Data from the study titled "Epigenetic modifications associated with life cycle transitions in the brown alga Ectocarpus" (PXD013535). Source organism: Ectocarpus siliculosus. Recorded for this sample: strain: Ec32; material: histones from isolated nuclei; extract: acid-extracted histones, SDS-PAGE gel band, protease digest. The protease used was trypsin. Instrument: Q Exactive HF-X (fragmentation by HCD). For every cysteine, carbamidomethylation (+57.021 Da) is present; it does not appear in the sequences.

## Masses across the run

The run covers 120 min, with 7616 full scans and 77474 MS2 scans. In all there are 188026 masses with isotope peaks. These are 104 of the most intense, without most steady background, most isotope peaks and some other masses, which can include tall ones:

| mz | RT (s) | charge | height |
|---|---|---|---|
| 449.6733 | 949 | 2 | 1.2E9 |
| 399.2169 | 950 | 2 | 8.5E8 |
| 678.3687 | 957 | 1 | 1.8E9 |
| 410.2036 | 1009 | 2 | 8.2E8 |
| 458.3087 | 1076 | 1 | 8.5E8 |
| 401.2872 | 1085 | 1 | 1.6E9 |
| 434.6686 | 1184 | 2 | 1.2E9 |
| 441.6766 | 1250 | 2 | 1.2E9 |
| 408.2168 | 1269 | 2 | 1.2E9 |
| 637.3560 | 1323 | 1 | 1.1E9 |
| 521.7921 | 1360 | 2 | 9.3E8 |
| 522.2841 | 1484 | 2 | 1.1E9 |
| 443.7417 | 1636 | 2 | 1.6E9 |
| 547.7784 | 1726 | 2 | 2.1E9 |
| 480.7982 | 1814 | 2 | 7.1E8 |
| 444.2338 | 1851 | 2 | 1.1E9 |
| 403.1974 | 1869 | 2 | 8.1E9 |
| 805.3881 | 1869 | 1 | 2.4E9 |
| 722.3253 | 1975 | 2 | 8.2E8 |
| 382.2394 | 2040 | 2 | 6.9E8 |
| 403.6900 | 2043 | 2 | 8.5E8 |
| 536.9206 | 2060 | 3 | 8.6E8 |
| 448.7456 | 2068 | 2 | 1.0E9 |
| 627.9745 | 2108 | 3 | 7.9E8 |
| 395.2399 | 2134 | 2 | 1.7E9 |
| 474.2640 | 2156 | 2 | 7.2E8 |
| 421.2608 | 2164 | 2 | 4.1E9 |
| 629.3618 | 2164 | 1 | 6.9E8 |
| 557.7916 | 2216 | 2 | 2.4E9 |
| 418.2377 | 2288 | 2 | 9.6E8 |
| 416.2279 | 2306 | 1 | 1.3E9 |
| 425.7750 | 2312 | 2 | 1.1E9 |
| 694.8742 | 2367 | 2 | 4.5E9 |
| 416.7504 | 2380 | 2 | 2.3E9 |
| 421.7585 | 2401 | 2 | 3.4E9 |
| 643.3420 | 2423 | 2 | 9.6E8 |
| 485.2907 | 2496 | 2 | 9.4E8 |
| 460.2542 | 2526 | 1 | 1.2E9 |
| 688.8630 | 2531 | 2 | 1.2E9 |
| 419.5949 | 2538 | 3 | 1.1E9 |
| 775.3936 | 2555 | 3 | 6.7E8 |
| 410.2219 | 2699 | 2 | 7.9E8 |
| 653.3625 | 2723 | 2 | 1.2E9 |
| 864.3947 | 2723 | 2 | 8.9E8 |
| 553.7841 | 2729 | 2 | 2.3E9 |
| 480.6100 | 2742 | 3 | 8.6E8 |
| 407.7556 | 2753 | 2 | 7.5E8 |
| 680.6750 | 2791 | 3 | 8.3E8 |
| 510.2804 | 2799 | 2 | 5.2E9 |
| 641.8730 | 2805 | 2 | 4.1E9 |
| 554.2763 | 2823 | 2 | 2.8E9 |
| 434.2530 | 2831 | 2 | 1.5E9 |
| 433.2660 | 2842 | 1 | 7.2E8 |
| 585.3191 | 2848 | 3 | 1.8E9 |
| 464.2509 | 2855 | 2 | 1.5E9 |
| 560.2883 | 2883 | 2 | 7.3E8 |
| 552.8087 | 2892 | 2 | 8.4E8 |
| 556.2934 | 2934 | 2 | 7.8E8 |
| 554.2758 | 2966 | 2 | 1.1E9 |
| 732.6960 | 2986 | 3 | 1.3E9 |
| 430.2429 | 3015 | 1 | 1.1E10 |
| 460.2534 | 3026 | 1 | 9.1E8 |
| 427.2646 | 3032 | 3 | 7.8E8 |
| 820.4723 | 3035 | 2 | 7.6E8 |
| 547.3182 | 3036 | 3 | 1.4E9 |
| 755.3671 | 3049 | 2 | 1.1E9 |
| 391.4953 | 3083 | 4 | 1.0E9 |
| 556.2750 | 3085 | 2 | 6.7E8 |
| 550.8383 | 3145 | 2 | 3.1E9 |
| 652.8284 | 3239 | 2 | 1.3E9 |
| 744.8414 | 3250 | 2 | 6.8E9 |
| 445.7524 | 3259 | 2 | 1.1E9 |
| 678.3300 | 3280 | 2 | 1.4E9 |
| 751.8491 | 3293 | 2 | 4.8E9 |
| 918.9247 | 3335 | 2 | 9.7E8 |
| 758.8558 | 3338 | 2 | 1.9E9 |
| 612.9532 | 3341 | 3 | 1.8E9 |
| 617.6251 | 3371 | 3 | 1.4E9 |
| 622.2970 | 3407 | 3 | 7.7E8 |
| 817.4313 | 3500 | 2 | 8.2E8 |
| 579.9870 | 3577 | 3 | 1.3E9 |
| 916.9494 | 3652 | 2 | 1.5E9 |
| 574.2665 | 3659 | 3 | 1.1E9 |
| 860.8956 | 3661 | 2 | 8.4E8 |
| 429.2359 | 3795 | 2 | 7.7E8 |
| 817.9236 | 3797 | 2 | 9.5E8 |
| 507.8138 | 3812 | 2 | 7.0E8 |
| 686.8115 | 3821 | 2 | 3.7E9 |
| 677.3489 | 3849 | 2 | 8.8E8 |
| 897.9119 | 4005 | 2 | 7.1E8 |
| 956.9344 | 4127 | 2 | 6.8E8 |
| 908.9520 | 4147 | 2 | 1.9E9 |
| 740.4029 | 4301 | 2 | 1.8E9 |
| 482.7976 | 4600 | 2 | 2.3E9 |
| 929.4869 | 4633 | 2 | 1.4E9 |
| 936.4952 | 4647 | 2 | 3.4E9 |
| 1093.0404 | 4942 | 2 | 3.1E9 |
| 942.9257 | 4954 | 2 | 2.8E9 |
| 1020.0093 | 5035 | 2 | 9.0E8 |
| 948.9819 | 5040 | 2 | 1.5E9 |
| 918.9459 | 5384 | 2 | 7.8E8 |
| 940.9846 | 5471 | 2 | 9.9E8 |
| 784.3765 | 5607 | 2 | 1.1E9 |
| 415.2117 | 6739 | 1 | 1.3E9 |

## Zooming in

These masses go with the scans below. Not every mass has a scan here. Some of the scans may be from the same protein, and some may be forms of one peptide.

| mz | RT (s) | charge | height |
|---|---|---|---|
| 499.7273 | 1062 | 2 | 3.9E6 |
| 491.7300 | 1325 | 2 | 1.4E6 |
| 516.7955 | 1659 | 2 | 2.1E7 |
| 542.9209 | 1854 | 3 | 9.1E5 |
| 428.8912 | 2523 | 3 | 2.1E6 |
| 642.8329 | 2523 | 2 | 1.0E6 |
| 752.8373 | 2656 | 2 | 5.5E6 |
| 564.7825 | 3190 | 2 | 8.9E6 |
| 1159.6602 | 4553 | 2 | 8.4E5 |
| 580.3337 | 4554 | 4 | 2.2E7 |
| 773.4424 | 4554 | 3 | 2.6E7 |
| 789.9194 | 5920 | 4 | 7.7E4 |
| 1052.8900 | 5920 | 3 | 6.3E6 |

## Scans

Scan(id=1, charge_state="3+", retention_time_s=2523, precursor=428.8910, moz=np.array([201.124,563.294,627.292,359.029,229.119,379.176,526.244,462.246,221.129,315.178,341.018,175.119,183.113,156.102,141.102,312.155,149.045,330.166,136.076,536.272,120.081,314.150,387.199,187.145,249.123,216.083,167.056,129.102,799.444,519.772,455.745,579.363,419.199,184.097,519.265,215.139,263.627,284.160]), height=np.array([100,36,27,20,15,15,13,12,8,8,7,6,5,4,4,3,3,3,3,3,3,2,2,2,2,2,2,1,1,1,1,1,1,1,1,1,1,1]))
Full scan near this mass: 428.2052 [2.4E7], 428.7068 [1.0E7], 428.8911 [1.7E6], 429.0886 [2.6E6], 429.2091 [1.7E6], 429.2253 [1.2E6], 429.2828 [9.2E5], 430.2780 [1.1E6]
Possible sequences:
#1 DLEQGYYLKR - probable
What each peak is: 201.124 a2, 229.119 b2, 175.119 y1, 330.166 a3, 136.076 imm(Y), 799.444 y6, 519.772 y8-H2O++, 455.745 y7-NH3++, 579.363 y4

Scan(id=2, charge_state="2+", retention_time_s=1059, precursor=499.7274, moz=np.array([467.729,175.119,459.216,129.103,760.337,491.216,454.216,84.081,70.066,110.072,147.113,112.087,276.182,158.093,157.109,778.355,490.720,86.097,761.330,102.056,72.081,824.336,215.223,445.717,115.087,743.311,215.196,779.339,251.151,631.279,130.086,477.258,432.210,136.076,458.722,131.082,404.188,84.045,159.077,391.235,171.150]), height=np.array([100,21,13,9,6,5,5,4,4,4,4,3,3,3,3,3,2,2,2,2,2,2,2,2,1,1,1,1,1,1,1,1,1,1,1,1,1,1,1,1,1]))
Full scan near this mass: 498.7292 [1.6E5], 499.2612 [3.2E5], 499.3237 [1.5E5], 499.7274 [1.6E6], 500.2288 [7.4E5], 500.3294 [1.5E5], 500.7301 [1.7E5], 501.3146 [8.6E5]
Possible sequences:
#1 RFGM[Oxidation]SNDR - probable
What each peak is: 467.729 parent-CH4SO++, 175.119 y1, 760.337 b7-CH4SO, 491.216 y4, 112.087 imm(R-NH3), 276.182 a2, 158.093 y1-NH3, 157.109 y1-H2O, 490.720 parent-H2O++, 824.336 b7, 631.279 y6-CH4SO, 404.188 y3

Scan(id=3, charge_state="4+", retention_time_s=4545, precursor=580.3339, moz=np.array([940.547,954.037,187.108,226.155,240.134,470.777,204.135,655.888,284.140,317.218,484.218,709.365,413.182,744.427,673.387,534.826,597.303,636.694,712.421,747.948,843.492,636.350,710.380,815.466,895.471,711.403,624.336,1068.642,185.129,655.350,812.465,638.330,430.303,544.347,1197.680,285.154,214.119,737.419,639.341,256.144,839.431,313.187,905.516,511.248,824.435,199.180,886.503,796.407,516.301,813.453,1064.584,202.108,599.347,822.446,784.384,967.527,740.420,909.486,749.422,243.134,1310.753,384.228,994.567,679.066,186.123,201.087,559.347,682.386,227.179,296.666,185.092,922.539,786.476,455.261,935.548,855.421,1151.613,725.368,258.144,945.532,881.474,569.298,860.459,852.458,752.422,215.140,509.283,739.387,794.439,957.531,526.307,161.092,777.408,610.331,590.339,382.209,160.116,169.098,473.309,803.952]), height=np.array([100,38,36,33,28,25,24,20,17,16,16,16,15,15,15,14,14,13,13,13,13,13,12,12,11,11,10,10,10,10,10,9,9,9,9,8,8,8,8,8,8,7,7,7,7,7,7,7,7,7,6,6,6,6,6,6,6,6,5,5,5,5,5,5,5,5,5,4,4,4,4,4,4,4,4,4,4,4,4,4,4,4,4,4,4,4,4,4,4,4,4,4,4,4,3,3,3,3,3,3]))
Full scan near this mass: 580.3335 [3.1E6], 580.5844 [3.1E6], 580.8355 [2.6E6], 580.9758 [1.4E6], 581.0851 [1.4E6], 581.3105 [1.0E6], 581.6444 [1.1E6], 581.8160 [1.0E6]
Possible sequences:
#1 VSPKPWEALLEKPGGGLEILGK - confident
What each peak is: 940.547 y10, 954.037 y18++, 187.108 b2, 226.155 int. PK, 240.134 int. EK-H2O, 470.777 y10++, 204.135 y2, 655.888 y13++, 284.140 int. PW, 317.218 y3, 484.218 int. PWEA, 709.365 int. PKPWEA, 413.182 int. PWE, 534.826 y11++, 597.303 int. PWEAL, 712.421 y14++, 747.948 y15++, 843.492 y9, 636.350 y18+++, 895.471 b8, 711.403 y20+++, 1068.642 y11, 185.129 int. AL, 812.465 y16++, 638.330 int. PKPWE, 430.303 y4, 1197.680 y12, 285.154 int. GGGL, 256.144 int. PW-CO, 313.187 int. SPK, 905.516 y17++, 511.248 int. PGGGLE, 824.435 b7, 599.347 y12++, 740.420 y21+++, 243.134 int. LE, 1310.753 y13, 679.066 y19+++, 186.123 y2-H2O, 201.087 int. EA, 559.347 y5, 185.092 int. SP, 922.539 y10-H2O, 786.476 y8, 258.144 int. EK, 945.532 y18-NH3++, 215.140 int. LE-CO, 526.307 y11-NH3++, 590.339 y12-H2O++, 382.209 int. PGGGL, 169.098 b2-H2O, 803.952 y16-NH3++

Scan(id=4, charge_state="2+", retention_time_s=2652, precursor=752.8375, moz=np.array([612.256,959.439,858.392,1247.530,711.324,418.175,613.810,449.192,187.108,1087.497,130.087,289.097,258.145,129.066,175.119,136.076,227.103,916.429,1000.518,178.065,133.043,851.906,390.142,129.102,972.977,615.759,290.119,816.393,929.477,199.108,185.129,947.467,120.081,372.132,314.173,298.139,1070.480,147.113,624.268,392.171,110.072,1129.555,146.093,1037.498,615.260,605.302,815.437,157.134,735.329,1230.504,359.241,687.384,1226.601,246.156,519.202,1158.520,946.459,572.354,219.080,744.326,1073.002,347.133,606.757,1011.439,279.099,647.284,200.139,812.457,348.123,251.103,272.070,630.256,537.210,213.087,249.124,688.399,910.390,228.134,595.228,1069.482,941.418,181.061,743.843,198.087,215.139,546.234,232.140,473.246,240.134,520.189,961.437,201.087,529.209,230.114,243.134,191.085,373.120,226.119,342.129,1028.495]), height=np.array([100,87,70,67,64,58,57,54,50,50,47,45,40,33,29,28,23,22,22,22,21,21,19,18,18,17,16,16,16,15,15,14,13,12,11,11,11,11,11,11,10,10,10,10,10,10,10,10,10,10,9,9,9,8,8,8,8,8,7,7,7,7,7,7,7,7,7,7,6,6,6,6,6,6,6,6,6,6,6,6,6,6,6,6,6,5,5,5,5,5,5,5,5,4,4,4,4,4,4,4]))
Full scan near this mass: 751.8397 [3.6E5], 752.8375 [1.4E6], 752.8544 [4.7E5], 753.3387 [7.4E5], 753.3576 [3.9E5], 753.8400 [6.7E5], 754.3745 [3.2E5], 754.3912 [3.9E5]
Possible sequences: none found

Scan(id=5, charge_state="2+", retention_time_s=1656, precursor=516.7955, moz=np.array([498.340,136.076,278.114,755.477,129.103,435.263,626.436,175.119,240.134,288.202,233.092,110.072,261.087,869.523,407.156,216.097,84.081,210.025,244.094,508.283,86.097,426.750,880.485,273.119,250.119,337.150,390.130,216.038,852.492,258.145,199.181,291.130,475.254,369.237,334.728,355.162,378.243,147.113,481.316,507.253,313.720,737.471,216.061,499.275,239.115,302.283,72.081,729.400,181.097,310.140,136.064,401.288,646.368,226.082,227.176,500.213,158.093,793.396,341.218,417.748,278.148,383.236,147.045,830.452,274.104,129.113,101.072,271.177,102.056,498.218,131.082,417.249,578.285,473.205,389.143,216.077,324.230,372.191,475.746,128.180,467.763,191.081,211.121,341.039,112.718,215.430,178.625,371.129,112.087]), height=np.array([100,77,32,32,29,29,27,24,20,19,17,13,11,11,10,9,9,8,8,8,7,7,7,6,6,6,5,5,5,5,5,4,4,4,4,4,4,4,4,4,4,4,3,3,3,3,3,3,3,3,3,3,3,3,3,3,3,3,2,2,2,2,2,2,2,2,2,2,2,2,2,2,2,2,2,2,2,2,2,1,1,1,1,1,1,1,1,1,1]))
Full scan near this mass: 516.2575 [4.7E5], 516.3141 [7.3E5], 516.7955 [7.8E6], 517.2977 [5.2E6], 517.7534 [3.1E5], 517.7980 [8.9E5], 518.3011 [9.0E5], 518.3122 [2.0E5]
Possible sequences:
#1 YNEKPLLR - confident
What each peak is: 498.340 y4, 136.076 imm(Y), 278.114 b2, 755.477 y6, 435.263 y7++, 626.436 y5, 175.119 y1, 240.134 int. EK-H2O, 288.202 y2, 261.087 b2-NH3, 869.523 y7, 407.156 b3, 216.097 int. NE-CO, 84.081 imm(K-NH3), 244.094 int. NE, 508.283 parent-NH3++, 86.097 imm(L/I), 426.750 y7-NH3++, 250.119 a2, 390.130 b3-NH3, 852.492 y7-NH3, 258.145 int. EK, 199.181 int. LL-CO, 369.237 y6-H2O++, 378.243 y6++, 481.316 y4-NH3, 313.720 y5++, 737.471 y6-H2O, 401.288 y3, 226.082 int. NE-H2O, 227.176 int. LL, 158.093 y1-NH3, 129.113 imm(R), 271.177 y2-NH3, 102.056 imm(E), 389.143 b3-H2O, 324.230 int. PLL, 372.191 int. NEK, 112.087 imm(R-NH3)

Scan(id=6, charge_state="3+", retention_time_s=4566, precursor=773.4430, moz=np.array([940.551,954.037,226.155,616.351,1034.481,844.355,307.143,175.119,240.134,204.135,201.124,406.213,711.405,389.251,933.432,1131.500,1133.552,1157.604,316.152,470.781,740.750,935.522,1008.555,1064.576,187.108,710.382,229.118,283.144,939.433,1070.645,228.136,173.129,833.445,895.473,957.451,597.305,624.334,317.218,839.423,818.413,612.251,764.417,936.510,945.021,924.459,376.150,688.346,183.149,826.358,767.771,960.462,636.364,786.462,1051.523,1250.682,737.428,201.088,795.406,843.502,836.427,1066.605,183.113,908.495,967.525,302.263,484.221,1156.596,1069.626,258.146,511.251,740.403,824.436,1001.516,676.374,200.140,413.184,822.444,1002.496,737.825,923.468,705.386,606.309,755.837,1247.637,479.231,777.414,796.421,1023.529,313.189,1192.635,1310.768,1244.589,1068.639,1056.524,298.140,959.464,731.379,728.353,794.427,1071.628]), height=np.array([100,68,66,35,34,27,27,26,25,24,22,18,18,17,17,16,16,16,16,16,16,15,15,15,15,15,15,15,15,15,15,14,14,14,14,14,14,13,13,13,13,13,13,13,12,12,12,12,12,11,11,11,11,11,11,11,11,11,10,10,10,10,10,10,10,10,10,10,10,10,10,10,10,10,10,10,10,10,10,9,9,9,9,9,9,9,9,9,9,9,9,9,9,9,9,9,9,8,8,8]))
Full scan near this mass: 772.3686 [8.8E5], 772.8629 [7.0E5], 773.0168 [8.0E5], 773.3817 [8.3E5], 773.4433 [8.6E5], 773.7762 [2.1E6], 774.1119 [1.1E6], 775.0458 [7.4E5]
Same neutral mass as scan 3, in a different charge state and at about the same time. Recurring here: that scan's y3, y8, y9, y10, y10++, y11, y13 and y18++.
Possible sequences:
#1 VSPKPWEALLEKPGGGLEILGK - confident
What each peak is: 940.551 y10, 954.037 y18++, 204.135 y2, 470.781 y10++, 1008.555 b9, 187.108 b2, 228.136 int. GGL, 895.473 b8, 597.305 int. PWEAL, 317.218 y3, 936.510 b18-NH3++, 945.021 b18++, 767.771 parent-NH3+++, 786.462 y8, 1250.682 b11, 843.502 y9, 1066.605 y20++, 484.221 int. PWEA, 511.251 int. PGGGLE, 824.436 b7, 413.184 int. PWE, 313.189 int. SPK, 1310.768 y13, 1068.639 y11

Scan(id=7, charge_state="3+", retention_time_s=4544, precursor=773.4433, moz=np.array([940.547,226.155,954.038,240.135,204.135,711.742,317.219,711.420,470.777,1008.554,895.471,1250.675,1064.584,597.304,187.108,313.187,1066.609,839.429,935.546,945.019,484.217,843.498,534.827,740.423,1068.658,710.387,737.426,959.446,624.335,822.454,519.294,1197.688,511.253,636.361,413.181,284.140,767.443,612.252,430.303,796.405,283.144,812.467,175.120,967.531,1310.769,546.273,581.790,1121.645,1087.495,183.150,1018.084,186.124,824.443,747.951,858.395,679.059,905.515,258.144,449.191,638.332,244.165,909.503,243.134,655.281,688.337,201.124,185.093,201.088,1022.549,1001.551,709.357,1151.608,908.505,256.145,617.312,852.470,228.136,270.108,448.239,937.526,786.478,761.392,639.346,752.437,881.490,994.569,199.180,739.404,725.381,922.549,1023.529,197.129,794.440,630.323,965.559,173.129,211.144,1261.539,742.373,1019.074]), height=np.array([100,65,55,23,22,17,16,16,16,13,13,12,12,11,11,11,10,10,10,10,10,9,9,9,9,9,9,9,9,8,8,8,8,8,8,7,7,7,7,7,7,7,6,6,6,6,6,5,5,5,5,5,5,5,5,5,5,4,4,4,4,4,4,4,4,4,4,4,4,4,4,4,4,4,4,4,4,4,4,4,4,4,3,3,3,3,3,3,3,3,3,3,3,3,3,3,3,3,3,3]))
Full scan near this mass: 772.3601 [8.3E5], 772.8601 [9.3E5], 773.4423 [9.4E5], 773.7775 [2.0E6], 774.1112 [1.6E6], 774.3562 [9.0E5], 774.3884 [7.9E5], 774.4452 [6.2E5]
Same precursor as scan 6 and at about the same time. Shared peaks include that scan's y8, y9, y10, y10++, y11, y13, y18++ and y20++.
Possible sequences:
#1 VSPKPWEALLEKPGGGLEILGK - confident
What each peak is: 940.547 y10, 226.155 int. PK, 954.038 y18++, 240.135 int. EK-H2O, 204.135 y2, 317.219 y3, 470.777 y10++, 1008.554 b9, 895.471 b8, 1250.675 b11, 597.304 int. PWEAL, 187.108 b2, 313.187 int. SPK, 1066.609 y20++, 945.019 b18++, 484.217 int. PWEA, 843.498 y9, 534.827 y11++, 740.423 y21+++, 1068.658 y11, 710.387 int. PWEALL, 1197.688 y12, 511.253 int. PGGGLE, 413.181 int. PWE, 284.140 int. PW, 767.443 parent-H2O+++, 430.303 y4, 812.467 y16++, 1310.769 y13, 1121.645 b10, 1018.084 y19++, 186.124 y2-H2O, 824.443 b7, 747.951 y15++, 679.059 y19+++, 905.515 y17++, 258.144 int. EK, 638.332 int. PKPWE, 243.134 int. LE, 185.093 int. SP, 201.088 int. EA, 1001.551 b19++, 256.145 int. PW-CO, 228.136 int. GGL, 448.239 b8++, 786.478 y8, 922.549 y10-H2O

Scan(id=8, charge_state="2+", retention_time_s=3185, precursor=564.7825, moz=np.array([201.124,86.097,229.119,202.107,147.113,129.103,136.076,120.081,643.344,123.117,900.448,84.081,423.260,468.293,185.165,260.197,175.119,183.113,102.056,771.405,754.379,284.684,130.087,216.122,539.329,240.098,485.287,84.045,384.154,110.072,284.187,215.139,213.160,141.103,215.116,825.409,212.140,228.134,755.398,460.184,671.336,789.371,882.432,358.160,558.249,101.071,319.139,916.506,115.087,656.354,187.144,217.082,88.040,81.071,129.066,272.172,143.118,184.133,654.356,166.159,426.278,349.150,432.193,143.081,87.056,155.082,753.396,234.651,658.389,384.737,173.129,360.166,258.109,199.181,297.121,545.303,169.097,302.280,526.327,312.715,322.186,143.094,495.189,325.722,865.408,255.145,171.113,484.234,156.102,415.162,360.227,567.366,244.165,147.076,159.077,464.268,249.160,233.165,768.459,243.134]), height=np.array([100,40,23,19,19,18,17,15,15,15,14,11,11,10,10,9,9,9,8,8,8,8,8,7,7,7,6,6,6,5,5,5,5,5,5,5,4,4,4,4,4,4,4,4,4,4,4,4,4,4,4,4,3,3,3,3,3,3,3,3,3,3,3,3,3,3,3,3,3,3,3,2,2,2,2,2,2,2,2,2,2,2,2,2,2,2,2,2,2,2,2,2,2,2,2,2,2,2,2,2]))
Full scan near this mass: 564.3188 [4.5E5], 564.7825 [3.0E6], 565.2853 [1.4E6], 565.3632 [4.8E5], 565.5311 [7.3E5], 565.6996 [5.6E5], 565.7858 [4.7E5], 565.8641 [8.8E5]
Relative to scan 1, this peptide measures about 156.10 Da lighter. Recurring here: scan 1's b2. Shifted by that mass: that scan's y4 to 423.260 (y3 here), y6 to 643.344 (y5 here).
Possible sequences:
#1 DLEQGYYLK - confident
What each peak is: 201.124 a2, 86.097 imm(L/I), 229.119 b2, 147.113 y1, 129.103 y1-H2O, 136.076 imm(Y), 643.344 y5, 900.448 y7, 84.081 imm(K-NH3), 423.260 y3, 260.197 y2, 102.056 imm(E), 771.405 y6, 754.379 y6-NH3, 130.087 y1-NH3, 240.098 int. EQ-H2O, 84.045 imm(E-H2O), 384.154 int. GYY, 215.139 int. LE-CO, 882.432 y7-H2O, 358.160 b3, 101.071 imm(Q), 88.040 a1, 349.150 int. QGY, 258.109 int. EQ, 243.134 int. LE
Probable second peptide in the scan: KGEQDIPGLTDAPVPR (3+), giving 175.119 y1, 272.172 y2, 468.293 y4, 539.329 y5, 558.249 b5, 654.356 y6, 671.336 b6, 825.409 b8

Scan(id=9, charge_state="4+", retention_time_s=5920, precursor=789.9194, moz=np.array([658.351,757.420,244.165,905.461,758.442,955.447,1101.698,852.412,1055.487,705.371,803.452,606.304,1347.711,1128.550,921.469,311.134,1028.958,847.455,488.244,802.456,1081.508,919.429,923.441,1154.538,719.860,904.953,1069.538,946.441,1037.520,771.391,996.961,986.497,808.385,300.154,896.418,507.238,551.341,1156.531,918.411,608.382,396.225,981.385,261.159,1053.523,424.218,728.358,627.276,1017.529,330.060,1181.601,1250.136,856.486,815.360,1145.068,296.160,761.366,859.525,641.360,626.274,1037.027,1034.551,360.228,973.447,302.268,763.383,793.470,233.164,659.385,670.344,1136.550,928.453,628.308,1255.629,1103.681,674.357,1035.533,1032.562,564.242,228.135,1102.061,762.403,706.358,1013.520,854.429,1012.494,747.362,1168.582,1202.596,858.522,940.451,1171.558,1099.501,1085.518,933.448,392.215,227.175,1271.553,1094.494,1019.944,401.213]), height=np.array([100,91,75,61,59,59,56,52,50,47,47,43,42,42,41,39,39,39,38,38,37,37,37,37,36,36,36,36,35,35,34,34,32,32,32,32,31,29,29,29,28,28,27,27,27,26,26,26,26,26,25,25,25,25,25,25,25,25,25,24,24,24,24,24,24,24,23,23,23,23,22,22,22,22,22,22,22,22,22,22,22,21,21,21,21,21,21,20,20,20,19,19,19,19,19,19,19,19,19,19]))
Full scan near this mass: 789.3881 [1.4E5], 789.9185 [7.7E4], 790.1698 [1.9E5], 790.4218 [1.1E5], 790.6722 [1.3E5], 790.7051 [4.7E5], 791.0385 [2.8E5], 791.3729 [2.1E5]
Possible sequences:
#1 VIFLNAPLSETYDLGGPLKDLEQGYYLK - probable
What each peak is: 905.461 y16++ iso1, 1128.550 y9, 847.455 y15++, 904.953 y16++, 1037.520 y18++ iso1, 771.391 y6, 986.497 y17++, 1250.136 y22++, 1145.068 y20++, 641.360 b6-NH3, 1037.027 y18++, 360.228 b3, 1136.550 y20-NH3++, 762.403 y13++, 1013.520 y8

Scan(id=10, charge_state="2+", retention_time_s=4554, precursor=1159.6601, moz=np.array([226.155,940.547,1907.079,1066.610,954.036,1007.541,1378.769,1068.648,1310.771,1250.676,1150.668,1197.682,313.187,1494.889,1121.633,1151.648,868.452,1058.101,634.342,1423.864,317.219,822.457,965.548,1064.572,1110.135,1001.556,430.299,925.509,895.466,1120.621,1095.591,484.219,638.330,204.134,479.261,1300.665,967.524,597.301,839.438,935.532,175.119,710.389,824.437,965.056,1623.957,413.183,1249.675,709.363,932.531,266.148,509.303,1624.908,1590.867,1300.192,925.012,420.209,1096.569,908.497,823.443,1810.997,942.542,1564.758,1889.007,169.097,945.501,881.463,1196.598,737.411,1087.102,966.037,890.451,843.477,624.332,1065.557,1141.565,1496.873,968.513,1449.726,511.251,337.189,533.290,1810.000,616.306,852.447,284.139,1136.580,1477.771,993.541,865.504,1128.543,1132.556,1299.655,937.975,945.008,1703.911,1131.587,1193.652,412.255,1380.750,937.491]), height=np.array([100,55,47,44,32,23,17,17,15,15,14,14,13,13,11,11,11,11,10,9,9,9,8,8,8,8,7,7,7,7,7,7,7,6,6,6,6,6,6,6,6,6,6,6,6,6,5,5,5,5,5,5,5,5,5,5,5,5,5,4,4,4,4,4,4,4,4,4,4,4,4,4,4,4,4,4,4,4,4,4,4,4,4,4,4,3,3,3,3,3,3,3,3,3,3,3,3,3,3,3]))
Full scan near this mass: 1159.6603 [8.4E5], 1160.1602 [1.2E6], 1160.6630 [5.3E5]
Same neutral mass as scan 3, in a different charge state and at about the same time. The peaks in common include that scan's y2, y3, y4, y10, y11, y12, y13 and y18++.
Possible sequences:
#1 VSPKPWEALLEKPGGGLEILGK - confident
What each peak is: 226.155 int. PK, 940.547 y10, 1907.079 y18, 1066.610 y20++, 954.036 y18++, 1378.769 b12, 1068.648 y11, 1310.771 y13, 1250.676 b11, 1150.668 parent-H2O++, 1197.682 y12, 313.187 int. SPK, 1494.889 y15, 1121.633 b10, 1058.101 b20++, 1423.864 y14, 317.219 y3, 1110.135 y21++, 1001.556 b19++, 430.299 y4, 895.466 b8, 484.219 int. PWEA, 638.330 int. PKPWE, 204.134 y2, 597.301 int. PWEAL, 710.389 int. PWEALL, 824.437 b7, 1623.957 y16, 413.183 int. PWE, 709.363 int. PKPWEA, 266.148 b3-H2O, 509.303 b5, 1810.997 y17 iso1, 1889.007 b18, 169.097 b2-H2O, 945.501 b18++ iso1, 511.251 int. PGGGLE, 1810.000 y17, 284.139 int. PW, 945.008 b18++, 412.255 b4

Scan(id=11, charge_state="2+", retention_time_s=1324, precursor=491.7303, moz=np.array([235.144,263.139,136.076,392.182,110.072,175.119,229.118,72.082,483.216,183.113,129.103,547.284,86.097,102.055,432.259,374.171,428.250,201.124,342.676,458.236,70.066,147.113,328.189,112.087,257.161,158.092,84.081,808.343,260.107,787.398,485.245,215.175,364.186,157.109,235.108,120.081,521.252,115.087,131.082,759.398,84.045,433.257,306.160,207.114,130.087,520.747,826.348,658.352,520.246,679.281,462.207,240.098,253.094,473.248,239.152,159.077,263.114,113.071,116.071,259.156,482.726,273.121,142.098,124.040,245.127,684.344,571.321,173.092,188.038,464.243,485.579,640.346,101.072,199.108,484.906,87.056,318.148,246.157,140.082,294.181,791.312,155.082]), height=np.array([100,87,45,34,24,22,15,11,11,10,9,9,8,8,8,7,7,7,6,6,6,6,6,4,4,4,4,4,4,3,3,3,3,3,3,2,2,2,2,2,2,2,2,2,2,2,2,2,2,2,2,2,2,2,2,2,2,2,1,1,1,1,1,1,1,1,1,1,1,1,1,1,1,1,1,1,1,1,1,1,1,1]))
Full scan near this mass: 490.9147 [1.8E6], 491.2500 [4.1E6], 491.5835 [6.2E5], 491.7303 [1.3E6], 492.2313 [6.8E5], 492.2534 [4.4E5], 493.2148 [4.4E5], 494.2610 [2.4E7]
Possible sequences:
#1 RFGMSNDR - probable
What each peak is: 175.119 y1, 483.216 parent-NH3++, 112.087 imm(R-NH3), 158.092 y1-NH3, 808.343 b7, 157.109 y1-H2O, 120.081 imm(F), 826.348 y7, 679.281 y6, 482.726 parent-H2O++, 273.121 y2-NH3, 87.056 imm(N), 791.312 b7-NH3
Probable second peptide in the scan: VRSDISEHDSVAR (3+), giving 246.157 y2, 432.259 y4, 458.236 b4, 547.284 y5, 571.321 b5, 658.352 b6, 684.344 y6, 787.398 b7

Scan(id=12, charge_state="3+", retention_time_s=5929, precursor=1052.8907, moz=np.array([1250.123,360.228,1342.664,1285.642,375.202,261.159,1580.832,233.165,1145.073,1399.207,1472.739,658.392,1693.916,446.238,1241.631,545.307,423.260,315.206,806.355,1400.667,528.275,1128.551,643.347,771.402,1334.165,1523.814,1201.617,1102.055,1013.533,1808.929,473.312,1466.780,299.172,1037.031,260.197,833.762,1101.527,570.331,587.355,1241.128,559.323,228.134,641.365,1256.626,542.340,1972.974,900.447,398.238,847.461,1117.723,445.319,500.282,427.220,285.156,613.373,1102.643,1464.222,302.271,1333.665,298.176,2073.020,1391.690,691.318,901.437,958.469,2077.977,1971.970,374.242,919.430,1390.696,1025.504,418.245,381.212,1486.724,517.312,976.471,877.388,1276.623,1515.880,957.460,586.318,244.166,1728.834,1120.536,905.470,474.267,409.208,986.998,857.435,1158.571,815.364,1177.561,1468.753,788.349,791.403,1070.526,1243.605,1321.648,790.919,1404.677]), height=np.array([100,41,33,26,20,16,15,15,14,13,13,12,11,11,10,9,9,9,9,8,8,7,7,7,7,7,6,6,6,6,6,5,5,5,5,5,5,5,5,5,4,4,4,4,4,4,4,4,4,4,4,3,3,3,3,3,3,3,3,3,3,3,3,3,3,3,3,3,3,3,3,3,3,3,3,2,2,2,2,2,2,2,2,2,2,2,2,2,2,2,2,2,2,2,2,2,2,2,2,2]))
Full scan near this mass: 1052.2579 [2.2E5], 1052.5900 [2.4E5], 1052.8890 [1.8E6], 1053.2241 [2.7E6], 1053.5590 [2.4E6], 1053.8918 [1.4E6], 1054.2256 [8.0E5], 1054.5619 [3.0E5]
The same neutral mass as scan 9, in a different charge state and at about the same time. Recurring here: that scan's b3, y6, y8, y9, y15++, y18++, y20++ and y22++.
Possible sequences:
#1 VIFLNAPLSETYDLGGPLKDLEQGYYLK - confident
What each peak is: 1250.123 y22++, 360.228 b3, 1342.664 y24++, 1285.642 y23++, 375.202 int. FLN, 261.159 int. IF, 1580.832 y14, 233.165 int. IF-CO, 1145.073 y20++, 1399.207 y25++, 1472.739 y26++, 658.392 b6, 1693.916 y15, 446.238 int. FLNA, 1241.631 y22-NH3++, 423.260 y3, 1128.551 y9, 643.347 y5, 771.402 y6, 1334.165 y24-NH3++, 1523.814 y13, 1201.617 y21++, 1013.533 y8, 1808.929 y16, 473.312 b4, 1466.780 y12, 299.172 int. LNA, 1037.031 y18++, 260.197 y2, 570.331 b5-NH3, 587.355 b5, 1241.128 y22-H2O++, 228.134 int. LN, 641.365 b6-NH3, 1972.974 y17 iso1, 900.447 y7, 847.461 y15++, 445.319 a4, 427.220 int. PLSE, 285.156 y4-NH3++, 1464.222 y26-NH3++, 1333.665 y24-H2O++, 298.176 int. PLS, 2073.020 y18, 1971.970 y17, 374.242 int. IFL, 1390.696 y25-NH3++, 586.318 y4, 790.919 y14++

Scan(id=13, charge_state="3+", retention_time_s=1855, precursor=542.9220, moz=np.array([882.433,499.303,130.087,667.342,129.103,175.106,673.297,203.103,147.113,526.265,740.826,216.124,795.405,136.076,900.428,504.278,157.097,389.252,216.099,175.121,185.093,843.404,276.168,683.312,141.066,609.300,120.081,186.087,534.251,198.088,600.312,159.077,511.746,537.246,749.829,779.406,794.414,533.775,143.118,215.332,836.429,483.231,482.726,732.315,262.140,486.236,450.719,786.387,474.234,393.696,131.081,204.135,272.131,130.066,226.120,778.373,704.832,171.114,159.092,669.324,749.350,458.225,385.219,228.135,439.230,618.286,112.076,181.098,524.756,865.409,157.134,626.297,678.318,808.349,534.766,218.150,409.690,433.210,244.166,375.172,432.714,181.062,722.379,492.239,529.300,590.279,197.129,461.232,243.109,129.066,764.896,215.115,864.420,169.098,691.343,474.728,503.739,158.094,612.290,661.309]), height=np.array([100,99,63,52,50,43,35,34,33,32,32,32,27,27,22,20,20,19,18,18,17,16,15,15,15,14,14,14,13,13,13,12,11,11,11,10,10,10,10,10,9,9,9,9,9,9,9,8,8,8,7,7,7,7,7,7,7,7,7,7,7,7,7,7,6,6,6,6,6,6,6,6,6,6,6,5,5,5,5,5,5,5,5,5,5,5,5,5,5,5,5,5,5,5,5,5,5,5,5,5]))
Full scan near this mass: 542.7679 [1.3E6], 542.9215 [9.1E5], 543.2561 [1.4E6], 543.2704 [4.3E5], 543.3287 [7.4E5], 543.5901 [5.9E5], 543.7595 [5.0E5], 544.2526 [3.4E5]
Possible sequences:
#1 RFGMSNDRWTNDK - likely
What each peak is: 130.087 y1-NH3, 129.103 y1-H2O, 147.113 y1, 740.826 b12++, 683.312 b11++, 120.081 imm(F), 537.246 parent-NH3+++, 483.231 b8++ iso1, 482.726 b8++, 732.315 b12-NH3++, 262.140 y2, 474.234 b4-H2O, 159.092 imm(W), 808.349 b7, 492.239 b4
Probable second peptide in the scan: TTSQYDLTR (2+), giving 175.121 y1, 203.103 b2, 276.168 y2, 389.252 y3, 504.278 y4, 667.342 y5, 795.405 y6, 882.433 y7

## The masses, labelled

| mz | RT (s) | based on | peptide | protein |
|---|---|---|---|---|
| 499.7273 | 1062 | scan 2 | RFGM[Oxidation]SNDR | Immunophilin (D7FZ58) |
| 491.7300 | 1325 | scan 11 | RFGMSNDR | Immunophilin (D7FZ58) |
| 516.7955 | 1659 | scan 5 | YNEKPLLR | Immunophilin (D7FZ58) |
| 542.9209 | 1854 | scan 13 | RFGMSNDRWTNDK (uncertain) | Immunophilin (D7FZ58), if the peptide is right |
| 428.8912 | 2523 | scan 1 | DLEQGYYLKR | Immunophilin (D7FZ58) |
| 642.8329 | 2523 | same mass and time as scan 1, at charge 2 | DLEQGYYLKR | Immunophilin (D7FZ58) |
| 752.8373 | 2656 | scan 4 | not assigned | - |
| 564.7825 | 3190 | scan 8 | DLEQGYYLK | Immunophilin (D7FZ58) |
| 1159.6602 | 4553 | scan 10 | VSPKPWEALLEKPGGGLEILGK | Immunophilin (D7FZ58) |
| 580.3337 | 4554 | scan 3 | VSPKPWEALLEKPGGGLEILGK | Immunophilin (D7FZ58) |
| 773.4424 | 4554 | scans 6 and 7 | VSPKPWEALLEKPGGGLEILGK | Immunophilin (D7FZ58) |
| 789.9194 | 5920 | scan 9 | VIFLNAPLSETYDLGGPLKDLEQGYYLK | Immunophilin (D7FZ58) |
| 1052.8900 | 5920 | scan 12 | VIFLNAPLSETYDLGGPLKDLEQGYYLK | Immunophilin (D7FZ58) |

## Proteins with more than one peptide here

- Scans 1, 2, 3, 5, 6, 7, 8, 9, 10, 11 and 12: 6 peptides of Immunophilin (Esi_0355_0021, D7FZ58). These scans cover residues 218-246, 255-284 and 297-304 of its 315 residues. Scan 13 may belong here too.